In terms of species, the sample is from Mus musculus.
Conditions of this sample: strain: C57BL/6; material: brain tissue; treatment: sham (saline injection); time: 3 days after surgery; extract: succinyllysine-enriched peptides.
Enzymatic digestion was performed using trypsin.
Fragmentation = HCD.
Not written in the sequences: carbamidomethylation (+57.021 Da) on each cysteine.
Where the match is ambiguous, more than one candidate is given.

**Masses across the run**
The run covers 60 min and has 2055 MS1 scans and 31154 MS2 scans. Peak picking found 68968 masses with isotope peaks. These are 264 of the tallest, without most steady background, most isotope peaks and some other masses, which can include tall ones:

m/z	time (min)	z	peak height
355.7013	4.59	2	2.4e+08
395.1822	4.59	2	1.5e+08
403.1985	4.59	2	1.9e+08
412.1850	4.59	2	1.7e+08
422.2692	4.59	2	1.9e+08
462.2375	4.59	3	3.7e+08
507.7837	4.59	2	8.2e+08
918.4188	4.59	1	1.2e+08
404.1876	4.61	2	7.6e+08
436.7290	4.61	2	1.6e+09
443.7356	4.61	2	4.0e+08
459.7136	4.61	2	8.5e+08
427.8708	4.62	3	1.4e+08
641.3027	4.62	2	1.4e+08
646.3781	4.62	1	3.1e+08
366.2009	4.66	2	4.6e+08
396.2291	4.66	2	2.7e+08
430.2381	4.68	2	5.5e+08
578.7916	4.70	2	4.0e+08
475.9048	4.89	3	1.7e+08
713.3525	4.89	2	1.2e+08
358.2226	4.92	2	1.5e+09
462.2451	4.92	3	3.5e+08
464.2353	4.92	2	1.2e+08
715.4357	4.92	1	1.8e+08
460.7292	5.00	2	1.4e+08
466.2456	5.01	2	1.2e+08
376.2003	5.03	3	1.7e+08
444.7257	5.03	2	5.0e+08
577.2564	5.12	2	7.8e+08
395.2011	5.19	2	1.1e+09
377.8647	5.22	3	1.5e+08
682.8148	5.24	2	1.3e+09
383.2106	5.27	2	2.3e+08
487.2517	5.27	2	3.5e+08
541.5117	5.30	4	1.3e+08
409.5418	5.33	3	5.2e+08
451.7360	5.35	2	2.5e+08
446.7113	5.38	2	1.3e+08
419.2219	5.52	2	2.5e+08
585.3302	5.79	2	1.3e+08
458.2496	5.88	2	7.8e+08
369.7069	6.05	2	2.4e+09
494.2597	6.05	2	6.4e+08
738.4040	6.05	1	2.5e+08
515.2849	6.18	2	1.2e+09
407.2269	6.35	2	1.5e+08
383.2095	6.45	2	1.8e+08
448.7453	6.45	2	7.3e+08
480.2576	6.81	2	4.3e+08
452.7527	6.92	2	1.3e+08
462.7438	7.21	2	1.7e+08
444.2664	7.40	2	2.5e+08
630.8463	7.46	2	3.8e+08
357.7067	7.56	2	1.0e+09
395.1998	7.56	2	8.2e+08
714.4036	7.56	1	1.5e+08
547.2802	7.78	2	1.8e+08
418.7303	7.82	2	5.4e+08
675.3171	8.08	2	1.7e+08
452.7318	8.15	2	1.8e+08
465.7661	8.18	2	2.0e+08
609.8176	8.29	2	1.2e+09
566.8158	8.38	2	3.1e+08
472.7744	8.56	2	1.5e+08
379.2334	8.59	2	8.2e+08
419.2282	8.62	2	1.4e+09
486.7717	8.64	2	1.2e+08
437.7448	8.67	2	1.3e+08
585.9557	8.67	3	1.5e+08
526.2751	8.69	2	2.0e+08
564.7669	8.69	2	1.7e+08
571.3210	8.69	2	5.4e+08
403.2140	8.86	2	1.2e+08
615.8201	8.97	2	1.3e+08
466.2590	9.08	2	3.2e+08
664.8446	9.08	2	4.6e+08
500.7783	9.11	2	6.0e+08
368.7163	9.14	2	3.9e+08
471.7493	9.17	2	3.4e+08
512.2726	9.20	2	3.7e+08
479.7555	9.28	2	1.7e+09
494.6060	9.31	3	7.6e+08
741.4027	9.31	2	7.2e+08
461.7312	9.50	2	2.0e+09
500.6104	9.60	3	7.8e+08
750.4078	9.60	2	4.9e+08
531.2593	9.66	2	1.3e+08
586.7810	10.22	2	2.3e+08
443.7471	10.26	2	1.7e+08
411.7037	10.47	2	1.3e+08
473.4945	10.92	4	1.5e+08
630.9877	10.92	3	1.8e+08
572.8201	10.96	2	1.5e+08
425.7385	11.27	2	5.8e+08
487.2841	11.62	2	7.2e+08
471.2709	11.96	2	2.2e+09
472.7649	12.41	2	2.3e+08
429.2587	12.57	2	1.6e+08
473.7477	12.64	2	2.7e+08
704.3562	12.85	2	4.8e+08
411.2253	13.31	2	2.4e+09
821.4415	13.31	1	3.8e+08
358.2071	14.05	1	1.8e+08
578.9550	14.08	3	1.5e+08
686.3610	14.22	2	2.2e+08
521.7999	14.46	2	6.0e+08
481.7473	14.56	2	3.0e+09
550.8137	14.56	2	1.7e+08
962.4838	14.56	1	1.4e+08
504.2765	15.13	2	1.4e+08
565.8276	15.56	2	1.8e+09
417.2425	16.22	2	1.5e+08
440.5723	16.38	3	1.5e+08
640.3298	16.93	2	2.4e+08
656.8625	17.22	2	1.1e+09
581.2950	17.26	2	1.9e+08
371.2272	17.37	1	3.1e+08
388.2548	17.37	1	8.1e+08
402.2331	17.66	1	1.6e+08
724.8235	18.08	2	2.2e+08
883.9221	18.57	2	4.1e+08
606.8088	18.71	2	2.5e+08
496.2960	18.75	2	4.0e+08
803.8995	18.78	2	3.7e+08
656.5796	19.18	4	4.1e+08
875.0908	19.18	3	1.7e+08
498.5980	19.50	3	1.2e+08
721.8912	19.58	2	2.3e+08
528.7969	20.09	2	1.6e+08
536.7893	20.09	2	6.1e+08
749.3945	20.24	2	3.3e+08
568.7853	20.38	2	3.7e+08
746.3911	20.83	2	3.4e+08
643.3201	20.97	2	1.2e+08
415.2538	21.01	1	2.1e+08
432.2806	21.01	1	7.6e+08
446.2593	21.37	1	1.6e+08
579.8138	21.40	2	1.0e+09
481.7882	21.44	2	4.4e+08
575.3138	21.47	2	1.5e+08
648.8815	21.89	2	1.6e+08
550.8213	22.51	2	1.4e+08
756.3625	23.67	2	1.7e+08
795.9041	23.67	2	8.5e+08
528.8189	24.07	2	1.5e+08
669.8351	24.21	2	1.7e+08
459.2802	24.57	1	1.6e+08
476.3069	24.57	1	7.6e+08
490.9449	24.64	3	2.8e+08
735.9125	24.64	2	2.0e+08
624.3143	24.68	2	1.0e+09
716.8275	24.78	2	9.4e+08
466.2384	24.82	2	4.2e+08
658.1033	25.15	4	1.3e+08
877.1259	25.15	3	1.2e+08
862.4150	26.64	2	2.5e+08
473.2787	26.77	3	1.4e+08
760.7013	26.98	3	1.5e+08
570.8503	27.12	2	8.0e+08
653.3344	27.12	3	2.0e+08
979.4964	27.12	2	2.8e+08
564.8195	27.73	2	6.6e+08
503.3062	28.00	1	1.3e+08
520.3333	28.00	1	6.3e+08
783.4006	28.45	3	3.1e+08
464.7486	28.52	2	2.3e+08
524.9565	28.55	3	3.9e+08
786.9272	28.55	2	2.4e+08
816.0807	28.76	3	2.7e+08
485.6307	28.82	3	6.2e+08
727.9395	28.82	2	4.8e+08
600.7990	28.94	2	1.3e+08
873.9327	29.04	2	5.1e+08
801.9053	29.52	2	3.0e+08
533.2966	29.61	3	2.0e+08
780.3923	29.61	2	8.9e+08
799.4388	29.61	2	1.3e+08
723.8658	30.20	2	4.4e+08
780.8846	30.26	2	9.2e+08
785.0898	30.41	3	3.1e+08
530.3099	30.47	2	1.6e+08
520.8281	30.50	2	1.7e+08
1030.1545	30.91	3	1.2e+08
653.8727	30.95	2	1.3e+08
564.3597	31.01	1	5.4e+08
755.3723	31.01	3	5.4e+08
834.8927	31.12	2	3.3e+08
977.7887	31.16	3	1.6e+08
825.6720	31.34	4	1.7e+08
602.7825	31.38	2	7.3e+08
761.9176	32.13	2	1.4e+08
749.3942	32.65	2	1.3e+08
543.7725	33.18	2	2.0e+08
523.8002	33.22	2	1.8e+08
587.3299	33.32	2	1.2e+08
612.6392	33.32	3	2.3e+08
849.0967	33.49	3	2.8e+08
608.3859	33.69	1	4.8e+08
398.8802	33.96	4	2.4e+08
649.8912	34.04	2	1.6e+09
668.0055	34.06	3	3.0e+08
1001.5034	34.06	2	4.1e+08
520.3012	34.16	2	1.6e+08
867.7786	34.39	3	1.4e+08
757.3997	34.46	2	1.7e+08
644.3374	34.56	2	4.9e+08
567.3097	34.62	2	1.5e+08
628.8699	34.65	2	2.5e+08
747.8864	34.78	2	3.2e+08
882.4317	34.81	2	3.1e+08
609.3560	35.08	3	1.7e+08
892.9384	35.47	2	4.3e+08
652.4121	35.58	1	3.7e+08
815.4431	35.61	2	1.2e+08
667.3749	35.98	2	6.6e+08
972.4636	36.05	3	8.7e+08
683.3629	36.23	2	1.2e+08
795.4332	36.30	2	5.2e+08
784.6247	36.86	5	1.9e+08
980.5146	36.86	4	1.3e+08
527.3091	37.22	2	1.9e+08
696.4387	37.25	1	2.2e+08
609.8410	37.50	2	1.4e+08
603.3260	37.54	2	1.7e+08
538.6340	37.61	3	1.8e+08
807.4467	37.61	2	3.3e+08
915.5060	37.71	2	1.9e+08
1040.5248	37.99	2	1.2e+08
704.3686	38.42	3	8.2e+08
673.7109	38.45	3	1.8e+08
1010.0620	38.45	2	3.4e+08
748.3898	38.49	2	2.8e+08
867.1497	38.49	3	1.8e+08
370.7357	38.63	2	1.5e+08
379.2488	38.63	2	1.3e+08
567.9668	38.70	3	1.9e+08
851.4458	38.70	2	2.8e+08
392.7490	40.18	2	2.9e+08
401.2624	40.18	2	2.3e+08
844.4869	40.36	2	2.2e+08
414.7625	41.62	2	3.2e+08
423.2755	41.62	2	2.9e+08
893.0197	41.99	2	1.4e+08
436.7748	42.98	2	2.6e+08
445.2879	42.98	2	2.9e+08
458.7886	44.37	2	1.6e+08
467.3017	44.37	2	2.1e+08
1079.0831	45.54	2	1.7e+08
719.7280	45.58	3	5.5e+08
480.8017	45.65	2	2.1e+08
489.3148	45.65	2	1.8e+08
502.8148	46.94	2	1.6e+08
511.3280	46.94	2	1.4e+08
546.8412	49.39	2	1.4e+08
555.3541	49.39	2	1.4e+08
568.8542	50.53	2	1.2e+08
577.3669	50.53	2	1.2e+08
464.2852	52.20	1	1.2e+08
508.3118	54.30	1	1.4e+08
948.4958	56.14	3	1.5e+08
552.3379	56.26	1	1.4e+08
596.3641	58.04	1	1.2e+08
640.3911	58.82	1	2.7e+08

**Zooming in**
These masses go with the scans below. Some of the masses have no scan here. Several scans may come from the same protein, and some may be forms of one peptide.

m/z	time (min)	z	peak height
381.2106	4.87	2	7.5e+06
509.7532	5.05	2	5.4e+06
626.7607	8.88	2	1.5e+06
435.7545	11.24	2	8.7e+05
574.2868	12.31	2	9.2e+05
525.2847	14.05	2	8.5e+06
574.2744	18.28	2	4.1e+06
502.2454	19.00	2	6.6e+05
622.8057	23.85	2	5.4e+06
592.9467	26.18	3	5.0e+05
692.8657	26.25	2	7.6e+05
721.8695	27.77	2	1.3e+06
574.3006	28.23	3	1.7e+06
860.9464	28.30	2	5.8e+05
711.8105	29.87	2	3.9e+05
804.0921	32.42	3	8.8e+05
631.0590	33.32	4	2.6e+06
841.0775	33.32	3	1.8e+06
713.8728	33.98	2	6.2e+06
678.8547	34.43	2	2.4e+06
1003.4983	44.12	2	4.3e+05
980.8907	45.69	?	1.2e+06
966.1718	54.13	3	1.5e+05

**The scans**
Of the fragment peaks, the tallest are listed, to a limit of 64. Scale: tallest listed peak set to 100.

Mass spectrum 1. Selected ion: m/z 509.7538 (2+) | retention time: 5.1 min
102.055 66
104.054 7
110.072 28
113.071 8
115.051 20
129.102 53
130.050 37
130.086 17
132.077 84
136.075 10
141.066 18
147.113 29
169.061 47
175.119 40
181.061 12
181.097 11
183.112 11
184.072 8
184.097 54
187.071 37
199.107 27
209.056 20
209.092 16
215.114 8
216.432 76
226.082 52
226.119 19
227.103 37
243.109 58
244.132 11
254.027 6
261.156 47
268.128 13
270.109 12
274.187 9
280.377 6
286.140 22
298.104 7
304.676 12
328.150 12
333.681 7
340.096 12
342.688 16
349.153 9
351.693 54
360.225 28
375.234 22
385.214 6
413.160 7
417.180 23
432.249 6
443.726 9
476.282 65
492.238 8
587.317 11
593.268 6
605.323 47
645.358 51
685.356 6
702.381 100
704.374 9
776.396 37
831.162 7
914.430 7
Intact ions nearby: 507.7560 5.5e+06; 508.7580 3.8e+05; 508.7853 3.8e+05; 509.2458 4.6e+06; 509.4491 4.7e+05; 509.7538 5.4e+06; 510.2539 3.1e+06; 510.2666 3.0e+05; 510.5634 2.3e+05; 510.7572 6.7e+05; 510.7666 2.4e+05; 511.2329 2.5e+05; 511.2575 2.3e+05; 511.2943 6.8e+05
Assigned peaks: y1 147.113 | y2 261.156 | y3 360.225 | y5 645.358 | y6 776.396 | b2 243.109 | y1-H2O 129.102 | y1-NH3 130.086 | y2-NH3 244.132 | b2-NH3 226.082 | b4-H2O 413.160 | a2 215.114 | internal MGK[+100.0160] 417.180 | imm(M) 104.054
Sequences that fit:
  NQMGK[+100.0160]VNK, highly likely, 90%

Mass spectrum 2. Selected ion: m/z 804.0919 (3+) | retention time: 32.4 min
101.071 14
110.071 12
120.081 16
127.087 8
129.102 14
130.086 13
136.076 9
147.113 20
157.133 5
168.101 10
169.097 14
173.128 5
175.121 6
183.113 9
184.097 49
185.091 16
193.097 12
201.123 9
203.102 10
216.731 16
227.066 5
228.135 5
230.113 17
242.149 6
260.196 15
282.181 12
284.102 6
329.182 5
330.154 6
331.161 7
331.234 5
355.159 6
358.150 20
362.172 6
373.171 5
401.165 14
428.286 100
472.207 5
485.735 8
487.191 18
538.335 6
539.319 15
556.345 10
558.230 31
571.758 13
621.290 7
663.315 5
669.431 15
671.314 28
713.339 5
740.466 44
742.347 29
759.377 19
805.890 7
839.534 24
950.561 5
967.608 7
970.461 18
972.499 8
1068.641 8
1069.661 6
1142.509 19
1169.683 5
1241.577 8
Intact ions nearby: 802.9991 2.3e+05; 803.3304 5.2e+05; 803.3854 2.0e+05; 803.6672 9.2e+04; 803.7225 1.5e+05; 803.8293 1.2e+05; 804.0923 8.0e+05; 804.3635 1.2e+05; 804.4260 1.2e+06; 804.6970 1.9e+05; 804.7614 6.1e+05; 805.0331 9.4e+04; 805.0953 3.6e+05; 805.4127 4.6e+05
Assigned peaks: no assignments
Sequences that fit: unidentified

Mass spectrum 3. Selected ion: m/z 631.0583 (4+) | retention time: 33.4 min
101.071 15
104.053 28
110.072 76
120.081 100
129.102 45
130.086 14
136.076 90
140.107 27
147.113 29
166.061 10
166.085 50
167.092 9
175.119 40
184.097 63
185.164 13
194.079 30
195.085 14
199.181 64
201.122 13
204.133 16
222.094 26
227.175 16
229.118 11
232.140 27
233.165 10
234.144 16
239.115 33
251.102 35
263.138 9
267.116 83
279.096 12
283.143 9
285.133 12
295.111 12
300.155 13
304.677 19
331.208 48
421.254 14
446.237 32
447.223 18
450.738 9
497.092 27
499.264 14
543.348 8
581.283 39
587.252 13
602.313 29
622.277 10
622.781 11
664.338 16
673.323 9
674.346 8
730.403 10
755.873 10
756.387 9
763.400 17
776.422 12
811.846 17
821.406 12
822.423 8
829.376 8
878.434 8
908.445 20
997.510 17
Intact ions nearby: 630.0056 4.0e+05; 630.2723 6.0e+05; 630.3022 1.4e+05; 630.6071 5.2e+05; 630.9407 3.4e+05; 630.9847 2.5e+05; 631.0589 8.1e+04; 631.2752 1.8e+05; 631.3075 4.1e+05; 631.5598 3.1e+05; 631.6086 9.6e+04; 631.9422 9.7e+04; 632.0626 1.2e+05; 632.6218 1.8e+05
Assigned peaks: y1 175.119 | y3 421.254 | y5 664.338 | y6 763.400 | y7++ 450.738 | y8 997.510 | y8++ 499.264 | y12++ 755.873 | b2 227.175 | a2 199.181 | imm(Q) 101.071 | imm(H) 110.072 | imm(F) 120.081 | imm(Y) 136.076
Sequences that fit:
  LLDYYDK[+100.0160]HFTQPHVQDFVR, highly likely, 90%

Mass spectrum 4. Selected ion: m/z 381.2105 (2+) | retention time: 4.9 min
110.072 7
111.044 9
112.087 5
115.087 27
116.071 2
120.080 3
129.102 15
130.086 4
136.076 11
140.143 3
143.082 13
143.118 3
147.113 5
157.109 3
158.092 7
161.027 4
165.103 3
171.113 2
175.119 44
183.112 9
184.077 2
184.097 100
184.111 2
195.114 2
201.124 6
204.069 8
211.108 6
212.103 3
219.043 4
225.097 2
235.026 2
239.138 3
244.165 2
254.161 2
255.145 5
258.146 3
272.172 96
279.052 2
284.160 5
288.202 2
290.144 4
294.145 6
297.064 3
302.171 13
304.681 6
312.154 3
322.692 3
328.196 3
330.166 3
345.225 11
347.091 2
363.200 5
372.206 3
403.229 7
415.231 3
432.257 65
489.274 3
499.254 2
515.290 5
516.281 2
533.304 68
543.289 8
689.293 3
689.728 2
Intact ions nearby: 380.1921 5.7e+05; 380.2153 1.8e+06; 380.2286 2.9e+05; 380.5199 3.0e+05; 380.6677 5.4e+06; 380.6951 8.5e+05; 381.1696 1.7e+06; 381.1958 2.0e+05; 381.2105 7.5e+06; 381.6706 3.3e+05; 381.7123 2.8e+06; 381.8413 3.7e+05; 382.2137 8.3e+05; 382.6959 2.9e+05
Assigned peaks: no assignments
Sequences that fit: unidentified

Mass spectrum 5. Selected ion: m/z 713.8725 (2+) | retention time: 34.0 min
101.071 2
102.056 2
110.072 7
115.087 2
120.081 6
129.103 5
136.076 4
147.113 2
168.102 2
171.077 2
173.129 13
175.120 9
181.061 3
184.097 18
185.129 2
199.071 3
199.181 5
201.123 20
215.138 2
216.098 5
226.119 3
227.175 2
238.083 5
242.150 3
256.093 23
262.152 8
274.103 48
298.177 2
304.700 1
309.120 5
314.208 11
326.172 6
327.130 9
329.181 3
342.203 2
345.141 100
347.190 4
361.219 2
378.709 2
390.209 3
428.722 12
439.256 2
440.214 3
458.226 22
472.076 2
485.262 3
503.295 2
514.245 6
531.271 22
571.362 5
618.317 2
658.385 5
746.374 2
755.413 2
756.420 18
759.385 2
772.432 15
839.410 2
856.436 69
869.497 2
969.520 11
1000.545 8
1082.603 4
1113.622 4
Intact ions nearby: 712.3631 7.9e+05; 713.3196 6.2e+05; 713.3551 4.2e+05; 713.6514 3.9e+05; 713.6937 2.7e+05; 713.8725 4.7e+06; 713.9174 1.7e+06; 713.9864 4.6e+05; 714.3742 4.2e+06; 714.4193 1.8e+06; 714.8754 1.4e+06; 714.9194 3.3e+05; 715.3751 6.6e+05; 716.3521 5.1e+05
Assigned peaks: y1 175.120 | y4 531.271 | y5 759.385 | y6 856.436 | y6++ 428.722 | y7 969.520 | y7++ 485.262 | y8 1082.603 | b3 274.103 | b4 345.141 | b5 458.226 | y4-NH3 514.245 | y6-NH3 839.410 | b2-H2O 199.071 | b3-H2O 256.093 | b4-H2O 327.130 | b5-H2O 440.214 | a1 102.056 | internal AL 185.129 | internal LL-CO 199.181 | internal SGA 216.098 | internal PQ 226.119 | internal LL 227.175 | internal GAL 242.150 | internal PK[+100.0160]-CO 298.177 | internal PK[+100.0160] 326.172 | internal SGAL 329.181 | internal LPK[+100.0160] 439.256 | imm(Q) 101.071
Sequences that fit:
  [+42.0106]-SSGALLPK[+100.0160]PQMR, almost certain, 99%

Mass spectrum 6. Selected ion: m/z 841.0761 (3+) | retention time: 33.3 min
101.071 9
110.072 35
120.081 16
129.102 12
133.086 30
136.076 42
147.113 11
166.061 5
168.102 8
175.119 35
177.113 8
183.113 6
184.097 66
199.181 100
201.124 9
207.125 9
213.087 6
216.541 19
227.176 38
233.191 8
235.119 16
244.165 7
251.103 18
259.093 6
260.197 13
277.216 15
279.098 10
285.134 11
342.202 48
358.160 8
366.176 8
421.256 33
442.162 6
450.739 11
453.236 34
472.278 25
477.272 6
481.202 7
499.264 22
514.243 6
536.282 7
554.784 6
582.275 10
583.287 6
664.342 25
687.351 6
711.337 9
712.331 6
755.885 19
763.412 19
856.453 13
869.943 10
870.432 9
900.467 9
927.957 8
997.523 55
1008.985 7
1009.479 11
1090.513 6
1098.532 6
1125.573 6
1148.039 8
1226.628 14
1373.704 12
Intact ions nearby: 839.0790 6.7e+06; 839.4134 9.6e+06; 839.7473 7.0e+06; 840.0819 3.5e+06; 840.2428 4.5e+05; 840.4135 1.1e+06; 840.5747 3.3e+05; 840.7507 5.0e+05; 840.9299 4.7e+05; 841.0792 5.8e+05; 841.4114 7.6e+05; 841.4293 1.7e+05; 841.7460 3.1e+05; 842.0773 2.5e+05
The same neutral mass as scan 3, in a different charge state and at about the same time. Recurring here: that scan's y1, y3, y5, y6, y7++, y8, y8++ and y12++.
Assigned peaks: y1 175.119 | y3 421.256 | y4 536.282 | y5 664.342 | y6 763.412 | y7 900.467 | y7++ 450.739 | y8 997.523 | y8++ 499.264 | y9 1125.573 | y10 1226.628 | y11 1373.704 | y11++ 687.351 | y12++ 755.885 | y13++ 869.943 | y15++ 1008.985 | y16++ 1090.513 | y17++ 1148.039 | b2 227.176 | b3 342.202 | y9-NH3++ 554.784 | a2 199.181 | internal PH-CO 207.125 | internal PH 235.119 | internal DY-CO 251.103 | internal DY 279.098 | internal HF 285.134 | internal K[+100.0160]H 366.176 | internal DYY 442.162 | internal DK[+100.0160]H 481.202 | internal HFTQ 514.243 | imm(Q) 101.071 | imm(H) 110.072 | imm(F) 120.081 | imm(Y) 136.076 | y15++ 13C 1009.479
Sequences that fit:
  LLDYYDK[+100.0160]HFTQPHVQDFVR, almost certain, 99%

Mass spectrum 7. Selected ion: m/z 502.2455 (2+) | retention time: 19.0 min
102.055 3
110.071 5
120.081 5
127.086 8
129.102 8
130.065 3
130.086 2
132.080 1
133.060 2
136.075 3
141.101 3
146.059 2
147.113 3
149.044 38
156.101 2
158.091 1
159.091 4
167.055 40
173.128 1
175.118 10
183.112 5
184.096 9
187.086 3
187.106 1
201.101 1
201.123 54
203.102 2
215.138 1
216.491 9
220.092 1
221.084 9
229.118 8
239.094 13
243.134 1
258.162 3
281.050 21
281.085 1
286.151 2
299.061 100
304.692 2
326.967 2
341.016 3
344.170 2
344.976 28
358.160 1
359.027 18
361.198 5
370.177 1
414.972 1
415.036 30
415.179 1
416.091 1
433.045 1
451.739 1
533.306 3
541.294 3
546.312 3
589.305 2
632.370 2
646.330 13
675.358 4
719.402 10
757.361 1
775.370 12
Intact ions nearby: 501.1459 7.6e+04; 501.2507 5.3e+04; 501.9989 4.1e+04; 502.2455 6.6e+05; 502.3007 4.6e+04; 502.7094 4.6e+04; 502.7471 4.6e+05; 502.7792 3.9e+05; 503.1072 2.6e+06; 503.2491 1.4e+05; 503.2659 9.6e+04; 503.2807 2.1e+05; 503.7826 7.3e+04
Assigned peaks: y1 175.118 | y2 361.198 | y3 589.305 | y4 646.330 | y5 775.370 | b2 229.118 | b3 358.160 | b4 415.179 | y1-NH3 158.091 | y2-NH3 344.170 | y5-H2O 757.361 | a2 201.123 | imm(E) 102.055 | imm(W) 159.091
Sequences that fit:
  DLEGK[+100.0160]WR, almost certain, 98%

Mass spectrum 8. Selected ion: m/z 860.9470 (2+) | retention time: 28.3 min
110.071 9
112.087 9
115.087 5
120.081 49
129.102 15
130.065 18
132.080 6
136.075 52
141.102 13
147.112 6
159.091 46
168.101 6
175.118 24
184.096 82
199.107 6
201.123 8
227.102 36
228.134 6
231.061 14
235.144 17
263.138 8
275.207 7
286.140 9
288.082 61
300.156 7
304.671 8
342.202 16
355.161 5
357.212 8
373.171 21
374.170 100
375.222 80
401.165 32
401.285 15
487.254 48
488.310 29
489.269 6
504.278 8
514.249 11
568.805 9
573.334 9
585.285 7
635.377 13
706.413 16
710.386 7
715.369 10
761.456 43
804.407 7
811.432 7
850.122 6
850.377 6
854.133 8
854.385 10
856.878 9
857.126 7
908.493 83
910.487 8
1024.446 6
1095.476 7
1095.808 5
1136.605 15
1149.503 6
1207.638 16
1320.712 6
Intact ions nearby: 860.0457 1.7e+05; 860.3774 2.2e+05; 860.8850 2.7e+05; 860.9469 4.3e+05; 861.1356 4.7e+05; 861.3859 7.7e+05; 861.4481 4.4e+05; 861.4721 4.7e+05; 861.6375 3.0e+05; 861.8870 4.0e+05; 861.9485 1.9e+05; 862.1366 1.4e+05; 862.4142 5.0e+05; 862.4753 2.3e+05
Assigned peaks: y1 175.118 | y3 401.285 | y5 573.334 | y6 710.386 | y7 811.432 | y8 908.493 | y9 1136.605 | y9++ 568.805 | y10 1207.638 | y11 1320.712 | b2 231.061 | b3 288.082 | b4 401.165 | b5 514.249 | b6 585.285 | a4 373.171 | internal N[+0.9840]GL 286.140 | internal DII 342.202 | imm(H) 110.071 | imm(R-NH3) 112.087
Sequences that fit:
  DN[+0.9840]GLLAK[+100.0160]PTHGDIIR, highly likely, 90%

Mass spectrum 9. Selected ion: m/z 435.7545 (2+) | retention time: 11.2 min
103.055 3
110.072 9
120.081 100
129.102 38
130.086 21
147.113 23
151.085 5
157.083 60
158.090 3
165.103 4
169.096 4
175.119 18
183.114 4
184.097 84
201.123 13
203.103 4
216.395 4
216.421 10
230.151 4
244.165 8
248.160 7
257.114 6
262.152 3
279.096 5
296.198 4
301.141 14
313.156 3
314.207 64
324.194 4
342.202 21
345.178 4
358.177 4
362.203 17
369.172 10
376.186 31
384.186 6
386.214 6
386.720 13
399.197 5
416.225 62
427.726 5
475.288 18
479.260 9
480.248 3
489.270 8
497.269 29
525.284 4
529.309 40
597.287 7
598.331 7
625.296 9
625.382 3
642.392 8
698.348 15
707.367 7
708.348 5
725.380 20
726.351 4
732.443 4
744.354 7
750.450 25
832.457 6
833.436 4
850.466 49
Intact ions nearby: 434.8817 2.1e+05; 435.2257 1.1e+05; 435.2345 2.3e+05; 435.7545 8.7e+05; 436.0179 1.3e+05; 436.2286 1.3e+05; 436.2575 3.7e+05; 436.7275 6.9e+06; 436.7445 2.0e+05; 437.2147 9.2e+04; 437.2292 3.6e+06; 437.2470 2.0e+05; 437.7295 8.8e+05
Assigned peaks: y1 175.119 | y2 262.152 | y5 529.309 | y6 642.392 | b2 342.202 | y1-NH3 158.090 | b2-H2O 324.194 | a1 201.123 | a2 314.207
Sequences that fit:
  K[+100.0160]IPGISR, about even, 50%

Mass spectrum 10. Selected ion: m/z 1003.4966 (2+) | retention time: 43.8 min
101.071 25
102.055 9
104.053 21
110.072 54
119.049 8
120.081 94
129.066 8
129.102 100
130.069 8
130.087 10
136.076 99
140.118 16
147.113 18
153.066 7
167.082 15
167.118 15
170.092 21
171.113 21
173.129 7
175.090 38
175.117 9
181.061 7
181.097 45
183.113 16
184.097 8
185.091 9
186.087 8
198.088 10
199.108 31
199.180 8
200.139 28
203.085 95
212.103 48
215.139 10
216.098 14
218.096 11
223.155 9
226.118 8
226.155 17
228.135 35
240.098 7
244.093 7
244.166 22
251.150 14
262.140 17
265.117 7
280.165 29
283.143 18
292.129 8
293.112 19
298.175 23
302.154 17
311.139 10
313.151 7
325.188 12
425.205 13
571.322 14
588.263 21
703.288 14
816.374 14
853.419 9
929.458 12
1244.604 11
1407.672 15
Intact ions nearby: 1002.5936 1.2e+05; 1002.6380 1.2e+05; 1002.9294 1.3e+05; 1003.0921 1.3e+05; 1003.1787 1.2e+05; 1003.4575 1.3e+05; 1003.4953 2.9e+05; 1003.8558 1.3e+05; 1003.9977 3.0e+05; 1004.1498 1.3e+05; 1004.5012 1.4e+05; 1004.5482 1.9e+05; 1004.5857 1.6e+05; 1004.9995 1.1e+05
Assigned peaks: y1 147.113 | y2 262.140 | y3 425.205 | y4 588.263 | y5 703.288 | y6 816.374 | y7 929.458 | y9 1244.604 | y10 1407.672 | b2 203.085 | b3 302.154 | y1-H2O 129.102 | y1-NH3 130.087 | a2 175.090 | internal VPT-H2O 280.165 | internal VPT 298.175 | imm(M) 104.053 | imm(Y) 136.076
Sequences that fit:
  MAVPTVYSK[+100.0160]LLDYYDK, highly likely, 90%

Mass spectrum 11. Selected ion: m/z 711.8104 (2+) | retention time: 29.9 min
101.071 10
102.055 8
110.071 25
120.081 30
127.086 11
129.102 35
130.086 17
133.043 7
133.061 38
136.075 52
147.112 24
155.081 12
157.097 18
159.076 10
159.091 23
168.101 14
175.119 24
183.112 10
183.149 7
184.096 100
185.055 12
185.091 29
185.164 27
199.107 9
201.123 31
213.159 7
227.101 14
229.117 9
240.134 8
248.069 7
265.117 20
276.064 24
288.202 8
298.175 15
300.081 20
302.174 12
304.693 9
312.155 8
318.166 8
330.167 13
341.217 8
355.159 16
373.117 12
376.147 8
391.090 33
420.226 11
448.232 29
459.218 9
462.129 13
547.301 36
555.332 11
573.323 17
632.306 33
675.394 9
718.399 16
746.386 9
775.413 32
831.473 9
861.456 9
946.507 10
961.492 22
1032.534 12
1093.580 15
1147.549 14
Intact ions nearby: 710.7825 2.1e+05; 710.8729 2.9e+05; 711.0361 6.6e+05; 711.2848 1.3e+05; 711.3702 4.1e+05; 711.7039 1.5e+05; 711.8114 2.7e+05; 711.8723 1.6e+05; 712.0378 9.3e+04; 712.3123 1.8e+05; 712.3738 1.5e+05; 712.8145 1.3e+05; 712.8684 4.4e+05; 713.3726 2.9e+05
Assigned peaks: y1 175.119 | y2 288.202 | y3 448.232 | y4 547.301 | y5 775.413 | y6 961.492 | y7 1032.534 | y8 1147.549 | b2 276.064 | b3 391.090 | b4 462.129 | a2 248.069 | imm(C(cam)) 133.043 | imm(W) 159.091
Sequences that fit:
  DCDAWK[+100.0160]VCLR, almost certain, 99%

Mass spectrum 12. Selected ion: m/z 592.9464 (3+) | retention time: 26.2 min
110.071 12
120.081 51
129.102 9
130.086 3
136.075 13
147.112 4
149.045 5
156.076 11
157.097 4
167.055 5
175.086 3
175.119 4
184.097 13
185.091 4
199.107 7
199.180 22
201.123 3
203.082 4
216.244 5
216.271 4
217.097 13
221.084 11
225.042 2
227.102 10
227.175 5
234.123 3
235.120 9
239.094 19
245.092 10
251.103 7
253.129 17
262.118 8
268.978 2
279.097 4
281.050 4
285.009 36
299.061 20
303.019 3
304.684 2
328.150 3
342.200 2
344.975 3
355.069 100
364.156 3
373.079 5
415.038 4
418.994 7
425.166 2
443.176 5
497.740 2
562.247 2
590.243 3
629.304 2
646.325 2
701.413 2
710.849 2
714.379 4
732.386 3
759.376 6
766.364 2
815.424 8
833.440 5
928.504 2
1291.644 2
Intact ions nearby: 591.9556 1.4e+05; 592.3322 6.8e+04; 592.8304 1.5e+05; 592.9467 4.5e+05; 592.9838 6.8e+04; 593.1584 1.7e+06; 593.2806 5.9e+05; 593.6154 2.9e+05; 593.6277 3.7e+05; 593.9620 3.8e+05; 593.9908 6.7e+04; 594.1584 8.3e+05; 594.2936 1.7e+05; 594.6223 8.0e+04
Relative to scan 6, the neutral mass is about 744.39 Da lighter. The peaks in common include that scan's b2 and b3. Moved by the same mass, divided by the ion's charge: that scan's y7 to 156.076 (y1 here), y8 to 253.129 (y2 here), y11 to 629.304 (y5 here), y13++ to 497.740 (y7++ here).
Assigned peaks: y1 156.076 | y2 253.129 | y5 629.304 | y6 766.364 | y7++ 497.740 | b2 227.175 | b3 342.200 | y2-H2O 235.120 | a2 199.180 | imm(H) 110.071 | imm(F) 120.081 | imm(Y) 136.075
Sequences that fit:
  LLDYYDK[+100.0160]HFTQPH, more likely than not, 75%

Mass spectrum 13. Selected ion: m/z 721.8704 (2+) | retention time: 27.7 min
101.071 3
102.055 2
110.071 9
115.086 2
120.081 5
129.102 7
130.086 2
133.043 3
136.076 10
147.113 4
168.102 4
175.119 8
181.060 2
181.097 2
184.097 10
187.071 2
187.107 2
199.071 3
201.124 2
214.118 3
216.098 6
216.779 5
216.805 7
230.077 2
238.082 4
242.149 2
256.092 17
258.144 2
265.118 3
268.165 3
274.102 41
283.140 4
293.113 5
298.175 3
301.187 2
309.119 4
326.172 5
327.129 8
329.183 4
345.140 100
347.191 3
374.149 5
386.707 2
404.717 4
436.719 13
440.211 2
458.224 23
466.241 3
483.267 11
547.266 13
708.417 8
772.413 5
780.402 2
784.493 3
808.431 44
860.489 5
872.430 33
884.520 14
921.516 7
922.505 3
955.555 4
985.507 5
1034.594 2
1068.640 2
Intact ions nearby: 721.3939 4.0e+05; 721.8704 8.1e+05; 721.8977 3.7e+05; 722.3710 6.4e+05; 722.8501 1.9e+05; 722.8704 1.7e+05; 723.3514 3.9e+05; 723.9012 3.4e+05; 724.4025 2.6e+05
Compared with scan 5, this peptide measures about 16.00 Da heavier. Recurring here: scan 5's b3, b4, b5 and y1. Shifted by that mass, divided by the ion's charge: that scan's y4 to 547.266, y6 to 872.430, y6++ to 436.719, y7 to 985.507.
Assigned peaks: y1 175.119 | y4 547.266 | y6 872.430 | y6++ 436.719 | y7 985.507 | b3 274.102 | b4 345.140 | b5 458.224 | y4-CH4SO 483.267 | y6-CH4SO 808.431 | y6-CH4SO++ 404.717 | y7-CH4SO 921.516 | y8-CH4SO 1034.594 | b2-H2O 199.071 | b3-H2O 256.092 | b4-H2O 327.129 | b5-H2O 440.211 | a1 102.055 | internal SGA 216.098 | internal GAL 242.149 | internal PK[+100.0160]-CO 298.175 | internal PK[+100.0160] 326.172 | internal SGAL 329.183 | imm(Q) 101.071
Sequences that fit:
  [+42.0106]-SSGALLPK[+100.0160]PQM[+15.9949]R, almost certain, 99%

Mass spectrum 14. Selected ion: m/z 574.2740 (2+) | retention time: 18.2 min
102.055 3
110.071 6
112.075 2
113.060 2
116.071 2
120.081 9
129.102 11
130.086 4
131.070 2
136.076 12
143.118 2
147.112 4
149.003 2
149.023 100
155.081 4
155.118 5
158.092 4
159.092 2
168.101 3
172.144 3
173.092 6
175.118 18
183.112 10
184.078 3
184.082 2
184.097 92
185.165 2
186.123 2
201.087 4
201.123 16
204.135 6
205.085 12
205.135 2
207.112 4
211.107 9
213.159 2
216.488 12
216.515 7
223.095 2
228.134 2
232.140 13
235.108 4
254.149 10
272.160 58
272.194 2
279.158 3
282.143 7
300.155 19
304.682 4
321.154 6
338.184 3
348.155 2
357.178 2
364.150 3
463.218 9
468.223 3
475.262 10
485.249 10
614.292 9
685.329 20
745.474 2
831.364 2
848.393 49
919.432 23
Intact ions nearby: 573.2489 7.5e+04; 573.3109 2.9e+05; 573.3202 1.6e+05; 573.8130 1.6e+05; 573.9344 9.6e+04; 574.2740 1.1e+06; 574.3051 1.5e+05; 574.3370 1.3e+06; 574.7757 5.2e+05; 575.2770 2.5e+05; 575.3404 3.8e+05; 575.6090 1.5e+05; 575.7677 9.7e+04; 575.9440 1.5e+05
Assigned peaks: y1 175.118 | y2 338.184 | y3 485.249 | y4 614.292 | y5 685.329 | y6 848.393 | y7 919.432 | b2 300.155 | b3 463.218 | y1-NH3 158.092 | y2-NH3 321.154 | y3-NH3 468.223 | y6-NH3 831.364 | b2-H2O 282.143 | a1 201.123 | a2 272.160 | internal AE-CO 173.092 | internal AE 201.087 | internal AY-CO 207.112 | internal AY 235.108 | internal AEF 348.155 | internal YAE 364.150 | imm(E) 102.055 | imm(F) 120.081 | imm(Y) 136.076
Sequences that fit:
  K[+100.0160]AYAEFYR, almost certain, 99%

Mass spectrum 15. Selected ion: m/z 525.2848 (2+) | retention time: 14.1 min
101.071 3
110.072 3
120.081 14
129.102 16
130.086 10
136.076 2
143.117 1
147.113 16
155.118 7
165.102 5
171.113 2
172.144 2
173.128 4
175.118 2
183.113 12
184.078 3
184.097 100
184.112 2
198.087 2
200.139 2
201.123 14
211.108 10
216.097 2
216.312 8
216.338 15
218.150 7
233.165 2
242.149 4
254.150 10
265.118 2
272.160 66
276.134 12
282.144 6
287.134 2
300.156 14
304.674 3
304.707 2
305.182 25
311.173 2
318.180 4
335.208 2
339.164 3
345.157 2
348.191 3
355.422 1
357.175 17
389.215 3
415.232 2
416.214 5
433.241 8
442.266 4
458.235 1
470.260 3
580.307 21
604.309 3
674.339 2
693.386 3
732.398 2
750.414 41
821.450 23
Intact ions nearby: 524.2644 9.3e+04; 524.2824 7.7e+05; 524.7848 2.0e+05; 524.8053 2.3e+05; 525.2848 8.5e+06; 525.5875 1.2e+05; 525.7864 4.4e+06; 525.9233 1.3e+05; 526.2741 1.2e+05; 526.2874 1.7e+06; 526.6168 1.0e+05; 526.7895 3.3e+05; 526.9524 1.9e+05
Assigned peaks: y1 147.113 | y2 218.150 | y3 305.182 | y4 433.241 | y5 580.307 | y6 693.386 | y7 750.414 | y8 821.450 | b2 300.156 | b3 357.175 | b4 470.260 | y1-H2O 129.102 | y1-NH3 130.086 | y2-H2O 200.139 | y4-H2O 415.232 | y4-NH3 416.214 | y7-H2O 732.398 | b2-H2O 282.144 | b3-H2O 339.164 | a1 201.123 | a2 272.160 | a4 442.266 | internal GI-CO 143.117 | internal GI 171.113 | internal QS-H2O 198.087 | internal QS 216.097 | internal AGI 242.149 | internal FQ 276.134 | internal QSA 287.134 | internal GIF 318.180 | internal IFQ 389.215 | imm(Q) 101.071 | imm(F) 120.081
Sequences that fit:
  K[+100.0160]AGIFQSAK, almost certain, 99%

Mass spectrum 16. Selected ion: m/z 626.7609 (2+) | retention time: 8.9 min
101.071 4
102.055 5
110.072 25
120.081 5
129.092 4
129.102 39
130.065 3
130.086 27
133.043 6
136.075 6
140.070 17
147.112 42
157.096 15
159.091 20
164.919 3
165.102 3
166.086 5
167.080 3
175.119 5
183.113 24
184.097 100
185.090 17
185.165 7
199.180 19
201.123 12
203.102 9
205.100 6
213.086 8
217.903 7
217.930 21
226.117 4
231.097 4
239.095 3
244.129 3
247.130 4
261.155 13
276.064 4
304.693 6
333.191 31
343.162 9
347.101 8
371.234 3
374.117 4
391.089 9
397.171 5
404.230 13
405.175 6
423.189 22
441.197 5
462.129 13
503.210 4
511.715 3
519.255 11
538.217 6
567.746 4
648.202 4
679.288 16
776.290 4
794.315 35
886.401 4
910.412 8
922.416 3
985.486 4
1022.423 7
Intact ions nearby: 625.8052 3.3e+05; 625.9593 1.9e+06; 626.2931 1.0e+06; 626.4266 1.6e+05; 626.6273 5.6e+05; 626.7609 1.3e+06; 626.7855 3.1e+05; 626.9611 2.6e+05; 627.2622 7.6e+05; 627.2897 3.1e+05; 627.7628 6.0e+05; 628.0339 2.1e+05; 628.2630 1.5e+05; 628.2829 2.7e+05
Assigned peaks: y1 147.112 | y2 333.191 | y3 404.230 | y4 519.255 | y5 679.288 | y6 794.315 | y7 1022.423 | y7++ 511.715 | b2 231.097 | y1-H2O 129.102 | y1-NH3 130.086 | b2-H2O 213.086 | b3-H2O 441.197 | a1 102.055 | a2 203.102 | internal CDA 347.101 | internal DCD 391.089 | internal DCDA 462.129 | imm(C(cam)) 133.043 | imm(W) 159.091
Sequences that fit:
  ETK[+100.0160]DCDAWK, almost certain, 99%

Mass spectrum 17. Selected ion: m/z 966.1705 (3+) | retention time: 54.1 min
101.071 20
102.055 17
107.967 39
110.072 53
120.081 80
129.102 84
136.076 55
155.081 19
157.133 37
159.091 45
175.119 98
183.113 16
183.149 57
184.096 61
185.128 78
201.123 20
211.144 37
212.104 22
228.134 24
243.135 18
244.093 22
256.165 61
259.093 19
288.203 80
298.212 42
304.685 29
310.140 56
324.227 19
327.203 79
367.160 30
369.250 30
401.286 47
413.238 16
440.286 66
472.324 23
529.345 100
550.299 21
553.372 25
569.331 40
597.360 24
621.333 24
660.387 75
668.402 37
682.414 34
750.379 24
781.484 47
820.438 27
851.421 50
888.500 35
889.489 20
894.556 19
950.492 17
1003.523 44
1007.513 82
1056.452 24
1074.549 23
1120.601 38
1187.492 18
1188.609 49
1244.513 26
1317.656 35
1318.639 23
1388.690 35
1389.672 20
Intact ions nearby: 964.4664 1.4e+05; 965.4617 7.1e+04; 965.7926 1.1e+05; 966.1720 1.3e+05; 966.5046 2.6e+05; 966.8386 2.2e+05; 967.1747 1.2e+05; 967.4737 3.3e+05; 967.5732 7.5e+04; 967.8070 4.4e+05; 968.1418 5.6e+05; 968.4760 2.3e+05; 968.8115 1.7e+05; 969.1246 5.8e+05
Assigned peaks: y1 175.119 | y2 288.203 | y3 401.286 | y4 472.324 | y5 529.345 | y6 660.387 | y7 888.500 | y8 1003.523 | y10 1188.609 | y11 1317.656 | y12 1388.690 | b2 185.128 | b3 298.212 | b4 369.250 | b5 440.286 | b6 553.372 | b7 682.414 | b8 781.484 | b9 894.556 | a2 157.133 | internal NL 228.134 | internal LE 243.135 | internal EN 244.093 | internal AIA 256.165 | internal EE 259.093 | internal AIAA 327.203 | internal ALEV 413.238 | imm(E) 102.055
Sequences that fit:
  IAIAALEVLEEENLAENADK[+100.0160]MGAILR, almost certain, 99%

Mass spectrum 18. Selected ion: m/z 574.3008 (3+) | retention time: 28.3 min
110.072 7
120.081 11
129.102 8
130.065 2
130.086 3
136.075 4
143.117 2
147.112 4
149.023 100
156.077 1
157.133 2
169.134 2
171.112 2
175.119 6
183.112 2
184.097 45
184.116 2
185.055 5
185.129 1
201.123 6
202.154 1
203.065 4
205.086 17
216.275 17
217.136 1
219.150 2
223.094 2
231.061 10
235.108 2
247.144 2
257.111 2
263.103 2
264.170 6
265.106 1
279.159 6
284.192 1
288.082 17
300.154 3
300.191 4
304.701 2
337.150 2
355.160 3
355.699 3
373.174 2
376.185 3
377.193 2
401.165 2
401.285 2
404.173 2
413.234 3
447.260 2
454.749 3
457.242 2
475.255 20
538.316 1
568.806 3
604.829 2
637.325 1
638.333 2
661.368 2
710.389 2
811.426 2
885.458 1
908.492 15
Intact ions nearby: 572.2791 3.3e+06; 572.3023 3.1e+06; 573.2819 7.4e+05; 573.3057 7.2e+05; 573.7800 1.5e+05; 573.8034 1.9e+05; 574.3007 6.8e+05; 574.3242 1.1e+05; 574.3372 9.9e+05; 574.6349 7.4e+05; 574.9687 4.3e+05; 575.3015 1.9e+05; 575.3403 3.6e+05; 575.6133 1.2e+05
Assigned peaks: no assignments
Sequences that fit: none found

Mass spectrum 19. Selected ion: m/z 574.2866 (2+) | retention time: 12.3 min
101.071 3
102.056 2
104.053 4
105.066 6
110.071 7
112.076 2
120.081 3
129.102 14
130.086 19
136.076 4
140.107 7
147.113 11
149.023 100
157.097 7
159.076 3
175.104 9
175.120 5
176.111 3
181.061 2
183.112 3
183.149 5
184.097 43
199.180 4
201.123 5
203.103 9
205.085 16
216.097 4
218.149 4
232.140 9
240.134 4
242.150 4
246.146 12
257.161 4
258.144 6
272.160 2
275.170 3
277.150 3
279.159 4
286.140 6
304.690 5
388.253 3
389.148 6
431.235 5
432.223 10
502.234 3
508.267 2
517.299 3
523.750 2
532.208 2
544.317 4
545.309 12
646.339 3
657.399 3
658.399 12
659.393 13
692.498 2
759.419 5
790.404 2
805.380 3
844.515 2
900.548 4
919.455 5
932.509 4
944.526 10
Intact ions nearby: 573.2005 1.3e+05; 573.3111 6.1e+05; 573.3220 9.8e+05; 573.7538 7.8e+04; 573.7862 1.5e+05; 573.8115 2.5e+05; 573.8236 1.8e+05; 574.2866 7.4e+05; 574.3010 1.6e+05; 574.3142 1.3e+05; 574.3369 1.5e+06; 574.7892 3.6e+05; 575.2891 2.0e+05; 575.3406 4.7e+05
Assigned peaks: y1 147.113 | y2 275.170 | y3 388.253 | y4 517.299 | y5 646.339 | y6 759.419 | y7 919.455 | b2 389.148 | b3 502.234 | y1-H2O 129.102 | y1-NH3 130.086 | y2-H2O 257.161 | y2-NH3 258.144 | a1 201.123 | imm(Q) 101.071 | imm(E) 102.056
Sequences that fit:
  K[+100.0160]CLEELQK, highly likely, 90%

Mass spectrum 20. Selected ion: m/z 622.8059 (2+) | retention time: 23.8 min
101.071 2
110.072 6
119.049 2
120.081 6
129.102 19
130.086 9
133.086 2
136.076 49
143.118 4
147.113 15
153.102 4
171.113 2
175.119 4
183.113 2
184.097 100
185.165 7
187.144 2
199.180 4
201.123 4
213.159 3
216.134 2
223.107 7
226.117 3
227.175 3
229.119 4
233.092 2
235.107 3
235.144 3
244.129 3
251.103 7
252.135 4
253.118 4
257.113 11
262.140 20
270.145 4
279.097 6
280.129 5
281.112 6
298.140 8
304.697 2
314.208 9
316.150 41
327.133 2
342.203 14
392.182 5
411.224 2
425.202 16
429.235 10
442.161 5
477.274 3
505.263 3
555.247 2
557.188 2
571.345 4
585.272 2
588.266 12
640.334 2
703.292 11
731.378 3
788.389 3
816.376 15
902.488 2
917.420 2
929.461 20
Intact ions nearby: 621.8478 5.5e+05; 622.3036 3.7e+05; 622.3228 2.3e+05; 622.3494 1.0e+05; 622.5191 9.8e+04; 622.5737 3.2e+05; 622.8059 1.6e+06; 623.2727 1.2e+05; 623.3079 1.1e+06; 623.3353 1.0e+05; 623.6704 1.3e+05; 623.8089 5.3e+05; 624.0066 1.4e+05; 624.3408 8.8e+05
Relative to scan 10, the neutral mass is about 761.38 Da lighter. Recurring here: scan 10's y1, y2, y3, y4, y5, y6 and y7.
Assigned peaks: y1 147.113 | y2 262.140 | y3 425.202 | y4 588.266 | y5 703.292 | y6 816.376 | y7 929.461 | b2 316.150 | b3 429.235 | y1-H2O 129.102 | y1-NH3 130.086 | y2-H2O 244.129 | b2-H2O 298.140 | b3-H2O 411.224 | internal LL-CO 199.180 | internal LD-CO 201.123 | internal LL 227.175 | internal LD 229.119 | internal DY-CO 251.103 | internal DY 279.097 | internal K[+100.0160]L-CO 314.208 | internal YY 327.133 | internal K[+100.0160]L 342.203 | internal LDY 392.182 | internal DYY 442.161 | internal LLDY 505.263 | internal LDYY 555.247 | internal DYYD 557.188 | imm(Y) 136.076
Sequences that fit:
  SK[+100.0160]LLDYYDK, highly likely, 90%

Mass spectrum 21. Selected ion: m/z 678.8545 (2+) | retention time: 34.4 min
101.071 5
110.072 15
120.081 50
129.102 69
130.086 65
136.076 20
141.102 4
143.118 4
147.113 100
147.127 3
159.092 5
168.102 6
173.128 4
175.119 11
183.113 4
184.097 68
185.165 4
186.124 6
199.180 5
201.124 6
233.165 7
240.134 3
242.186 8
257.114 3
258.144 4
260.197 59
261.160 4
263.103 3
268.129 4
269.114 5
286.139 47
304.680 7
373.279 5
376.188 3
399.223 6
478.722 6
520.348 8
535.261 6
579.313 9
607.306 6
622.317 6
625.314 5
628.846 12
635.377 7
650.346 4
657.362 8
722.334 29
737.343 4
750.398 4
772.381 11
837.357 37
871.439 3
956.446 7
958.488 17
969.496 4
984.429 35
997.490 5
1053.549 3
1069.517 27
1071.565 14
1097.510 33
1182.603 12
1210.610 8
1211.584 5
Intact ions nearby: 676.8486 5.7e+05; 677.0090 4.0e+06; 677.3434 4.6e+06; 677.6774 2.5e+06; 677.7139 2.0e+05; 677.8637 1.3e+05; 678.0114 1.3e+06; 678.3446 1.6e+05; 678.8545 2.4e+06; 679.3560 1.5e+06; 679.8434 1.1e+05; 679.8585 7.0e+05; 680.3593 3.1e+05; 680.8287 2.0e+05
Assigned peaks: no assignments
Sequences that fit: unidentified

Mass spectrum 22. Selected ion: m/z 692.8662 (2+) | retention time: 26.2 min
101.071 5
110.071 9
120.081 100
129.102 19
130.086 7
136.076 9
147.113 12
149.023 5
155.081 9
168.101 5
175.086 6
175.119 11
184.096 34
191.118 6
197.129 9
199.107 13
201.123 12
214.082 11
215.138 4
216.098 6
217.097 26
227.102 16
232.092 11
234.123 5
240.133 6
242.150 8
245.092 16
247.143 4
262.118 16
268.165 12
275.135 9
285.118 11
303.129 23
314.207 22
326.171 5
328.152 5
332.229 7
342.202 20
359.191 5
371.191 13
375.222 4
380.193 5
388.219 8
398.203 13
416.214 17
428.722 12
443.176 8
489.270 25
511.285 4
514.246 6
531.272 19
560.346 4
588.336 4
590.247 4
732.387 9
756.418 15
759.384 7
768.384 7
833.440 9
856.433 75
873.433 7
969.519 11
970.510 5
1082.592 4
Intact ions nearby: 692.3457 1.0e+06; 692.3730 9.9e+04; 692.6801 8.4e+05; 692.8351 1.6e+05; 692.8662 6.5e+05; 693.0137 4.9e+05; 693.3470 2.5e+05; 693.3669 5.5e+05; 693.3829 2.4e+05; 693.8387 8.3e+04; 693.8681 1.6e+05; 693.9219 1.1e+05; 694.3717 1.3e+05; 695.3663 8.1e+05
Against scan 5, this peptide measures about 42.01 Da lighter. Shared peaks include that scan's y1, y4, y5, y6, y6++, y7 and y8. Moved by the same mass: that scan's b3 to 232.092, b4 to 303.129, b5 to 416.214.
Assigned peaks: y1 175.119 | y4 531.272 | y5 759.384 | y6 856.433 | y6++ 428.722 | y7 969.519 | y8 1082.592 | b3 232.092 | b4 303.129 | b5 416.214 | y4-NH3 514.246 | b3-H2O 214.082 | b4-H2O 285.118 | b5-H2O 398.203 | b6-H2O 511.285 | a4 275.135 | a5 388.219 | internal SGA 216.098 | internal GAL 242.150 | imm(Q) 101.071
Sequences that fit:
  SSGALLPK[+100.0160]PQMR, almost certain, 99%

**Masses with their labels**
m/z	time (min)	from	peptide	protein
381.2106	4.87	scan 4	unassigned	-
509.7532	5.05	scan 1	NQMGK[+100.0160]VNK	Acsf3
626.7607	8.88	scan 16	ETK[+100.0160]DCDAWK	Oat
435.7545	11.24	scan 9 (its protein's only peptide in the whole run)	K[+100.0160]IPGISR (uncertain)	Gmps, if the peptide is right (rests on one peptide)
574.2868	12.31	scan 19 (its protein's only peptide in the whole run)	K[+100.0160]CLEELQK	Psmb2 (rests on one peptide)
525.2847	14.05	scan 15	K[+100.0160]AGIFQSAK	Cox6c
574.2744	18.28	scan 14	K[+100.0160]AYAEFYR	Cox6c
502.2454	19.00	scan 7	DLEGK[+100.0160]WR	Fabp5
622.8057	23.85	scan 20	SK[+100.0160]LLDYYDK	Acsf3
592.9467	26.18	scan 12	LLDYYDK[+100.0160]HFTQPH (uncertain)	Acsf3, if the peptide is right
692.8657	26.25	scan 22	SSGALLPK[+100.0160]PQMR	Cox6c
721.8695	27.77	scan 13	[+42.0106]-SSGALLPK[+100.0160]PQM[+15.9949]R	Cox6c
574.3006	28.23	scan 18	unassigned	-
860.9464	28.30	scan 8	DN[+0.9840]GLLAK[+100.0160]PTHGDIIR	Oat
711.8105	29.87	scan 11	DCDAWK[+100.0160]VCLR	Oat
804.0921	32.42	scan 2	unassigned	-
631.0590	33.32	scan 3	LLDYYDK[+100.0160]HFTQPHVQDFVR	Acsf3
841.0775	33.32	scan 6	LLDYYDK[+100.0160]HFTQPHVQDFVR	Acsf3
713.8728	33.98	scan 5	[+42.0106]-SSGALLPK[+100.0160]PQMR	Cox6c
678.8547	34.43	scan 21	unassigned	-
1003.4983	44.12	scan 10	MAVPTVYSK[+100.0160]LLDYYDK	Acsf3
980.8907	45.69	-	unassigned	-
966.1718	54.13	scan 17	IAIAALEVLEEENLAENADK[+100.0160]MGAILR	Oat

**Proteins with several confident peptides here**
- Scans 1, 3, 6, 10 and 20: 4 peptides of Malonate--CoA ligase ACSF3, mitochondrial (Acsf3, Q3URE1). These scans cover residues 291-318 and 557-564 of its 583 residues. Scan 12 may belong here too.
- Scans 5, 13, 14, 15 and 22: 3 peptides of Cytochrome c oxidase subunit 6C (Cox6c, Q9CPQ1). These scans cover residues 2-13, 48-55 and 68-76 of its 76 residues.
- Scans 8, 11, 16 and 17: 4 peptides of Ornithine aminotransferase, mitochondrial (Oat, P29758). These scans cover residues 332-357, 384-396 and 399-413 of its 439 residues.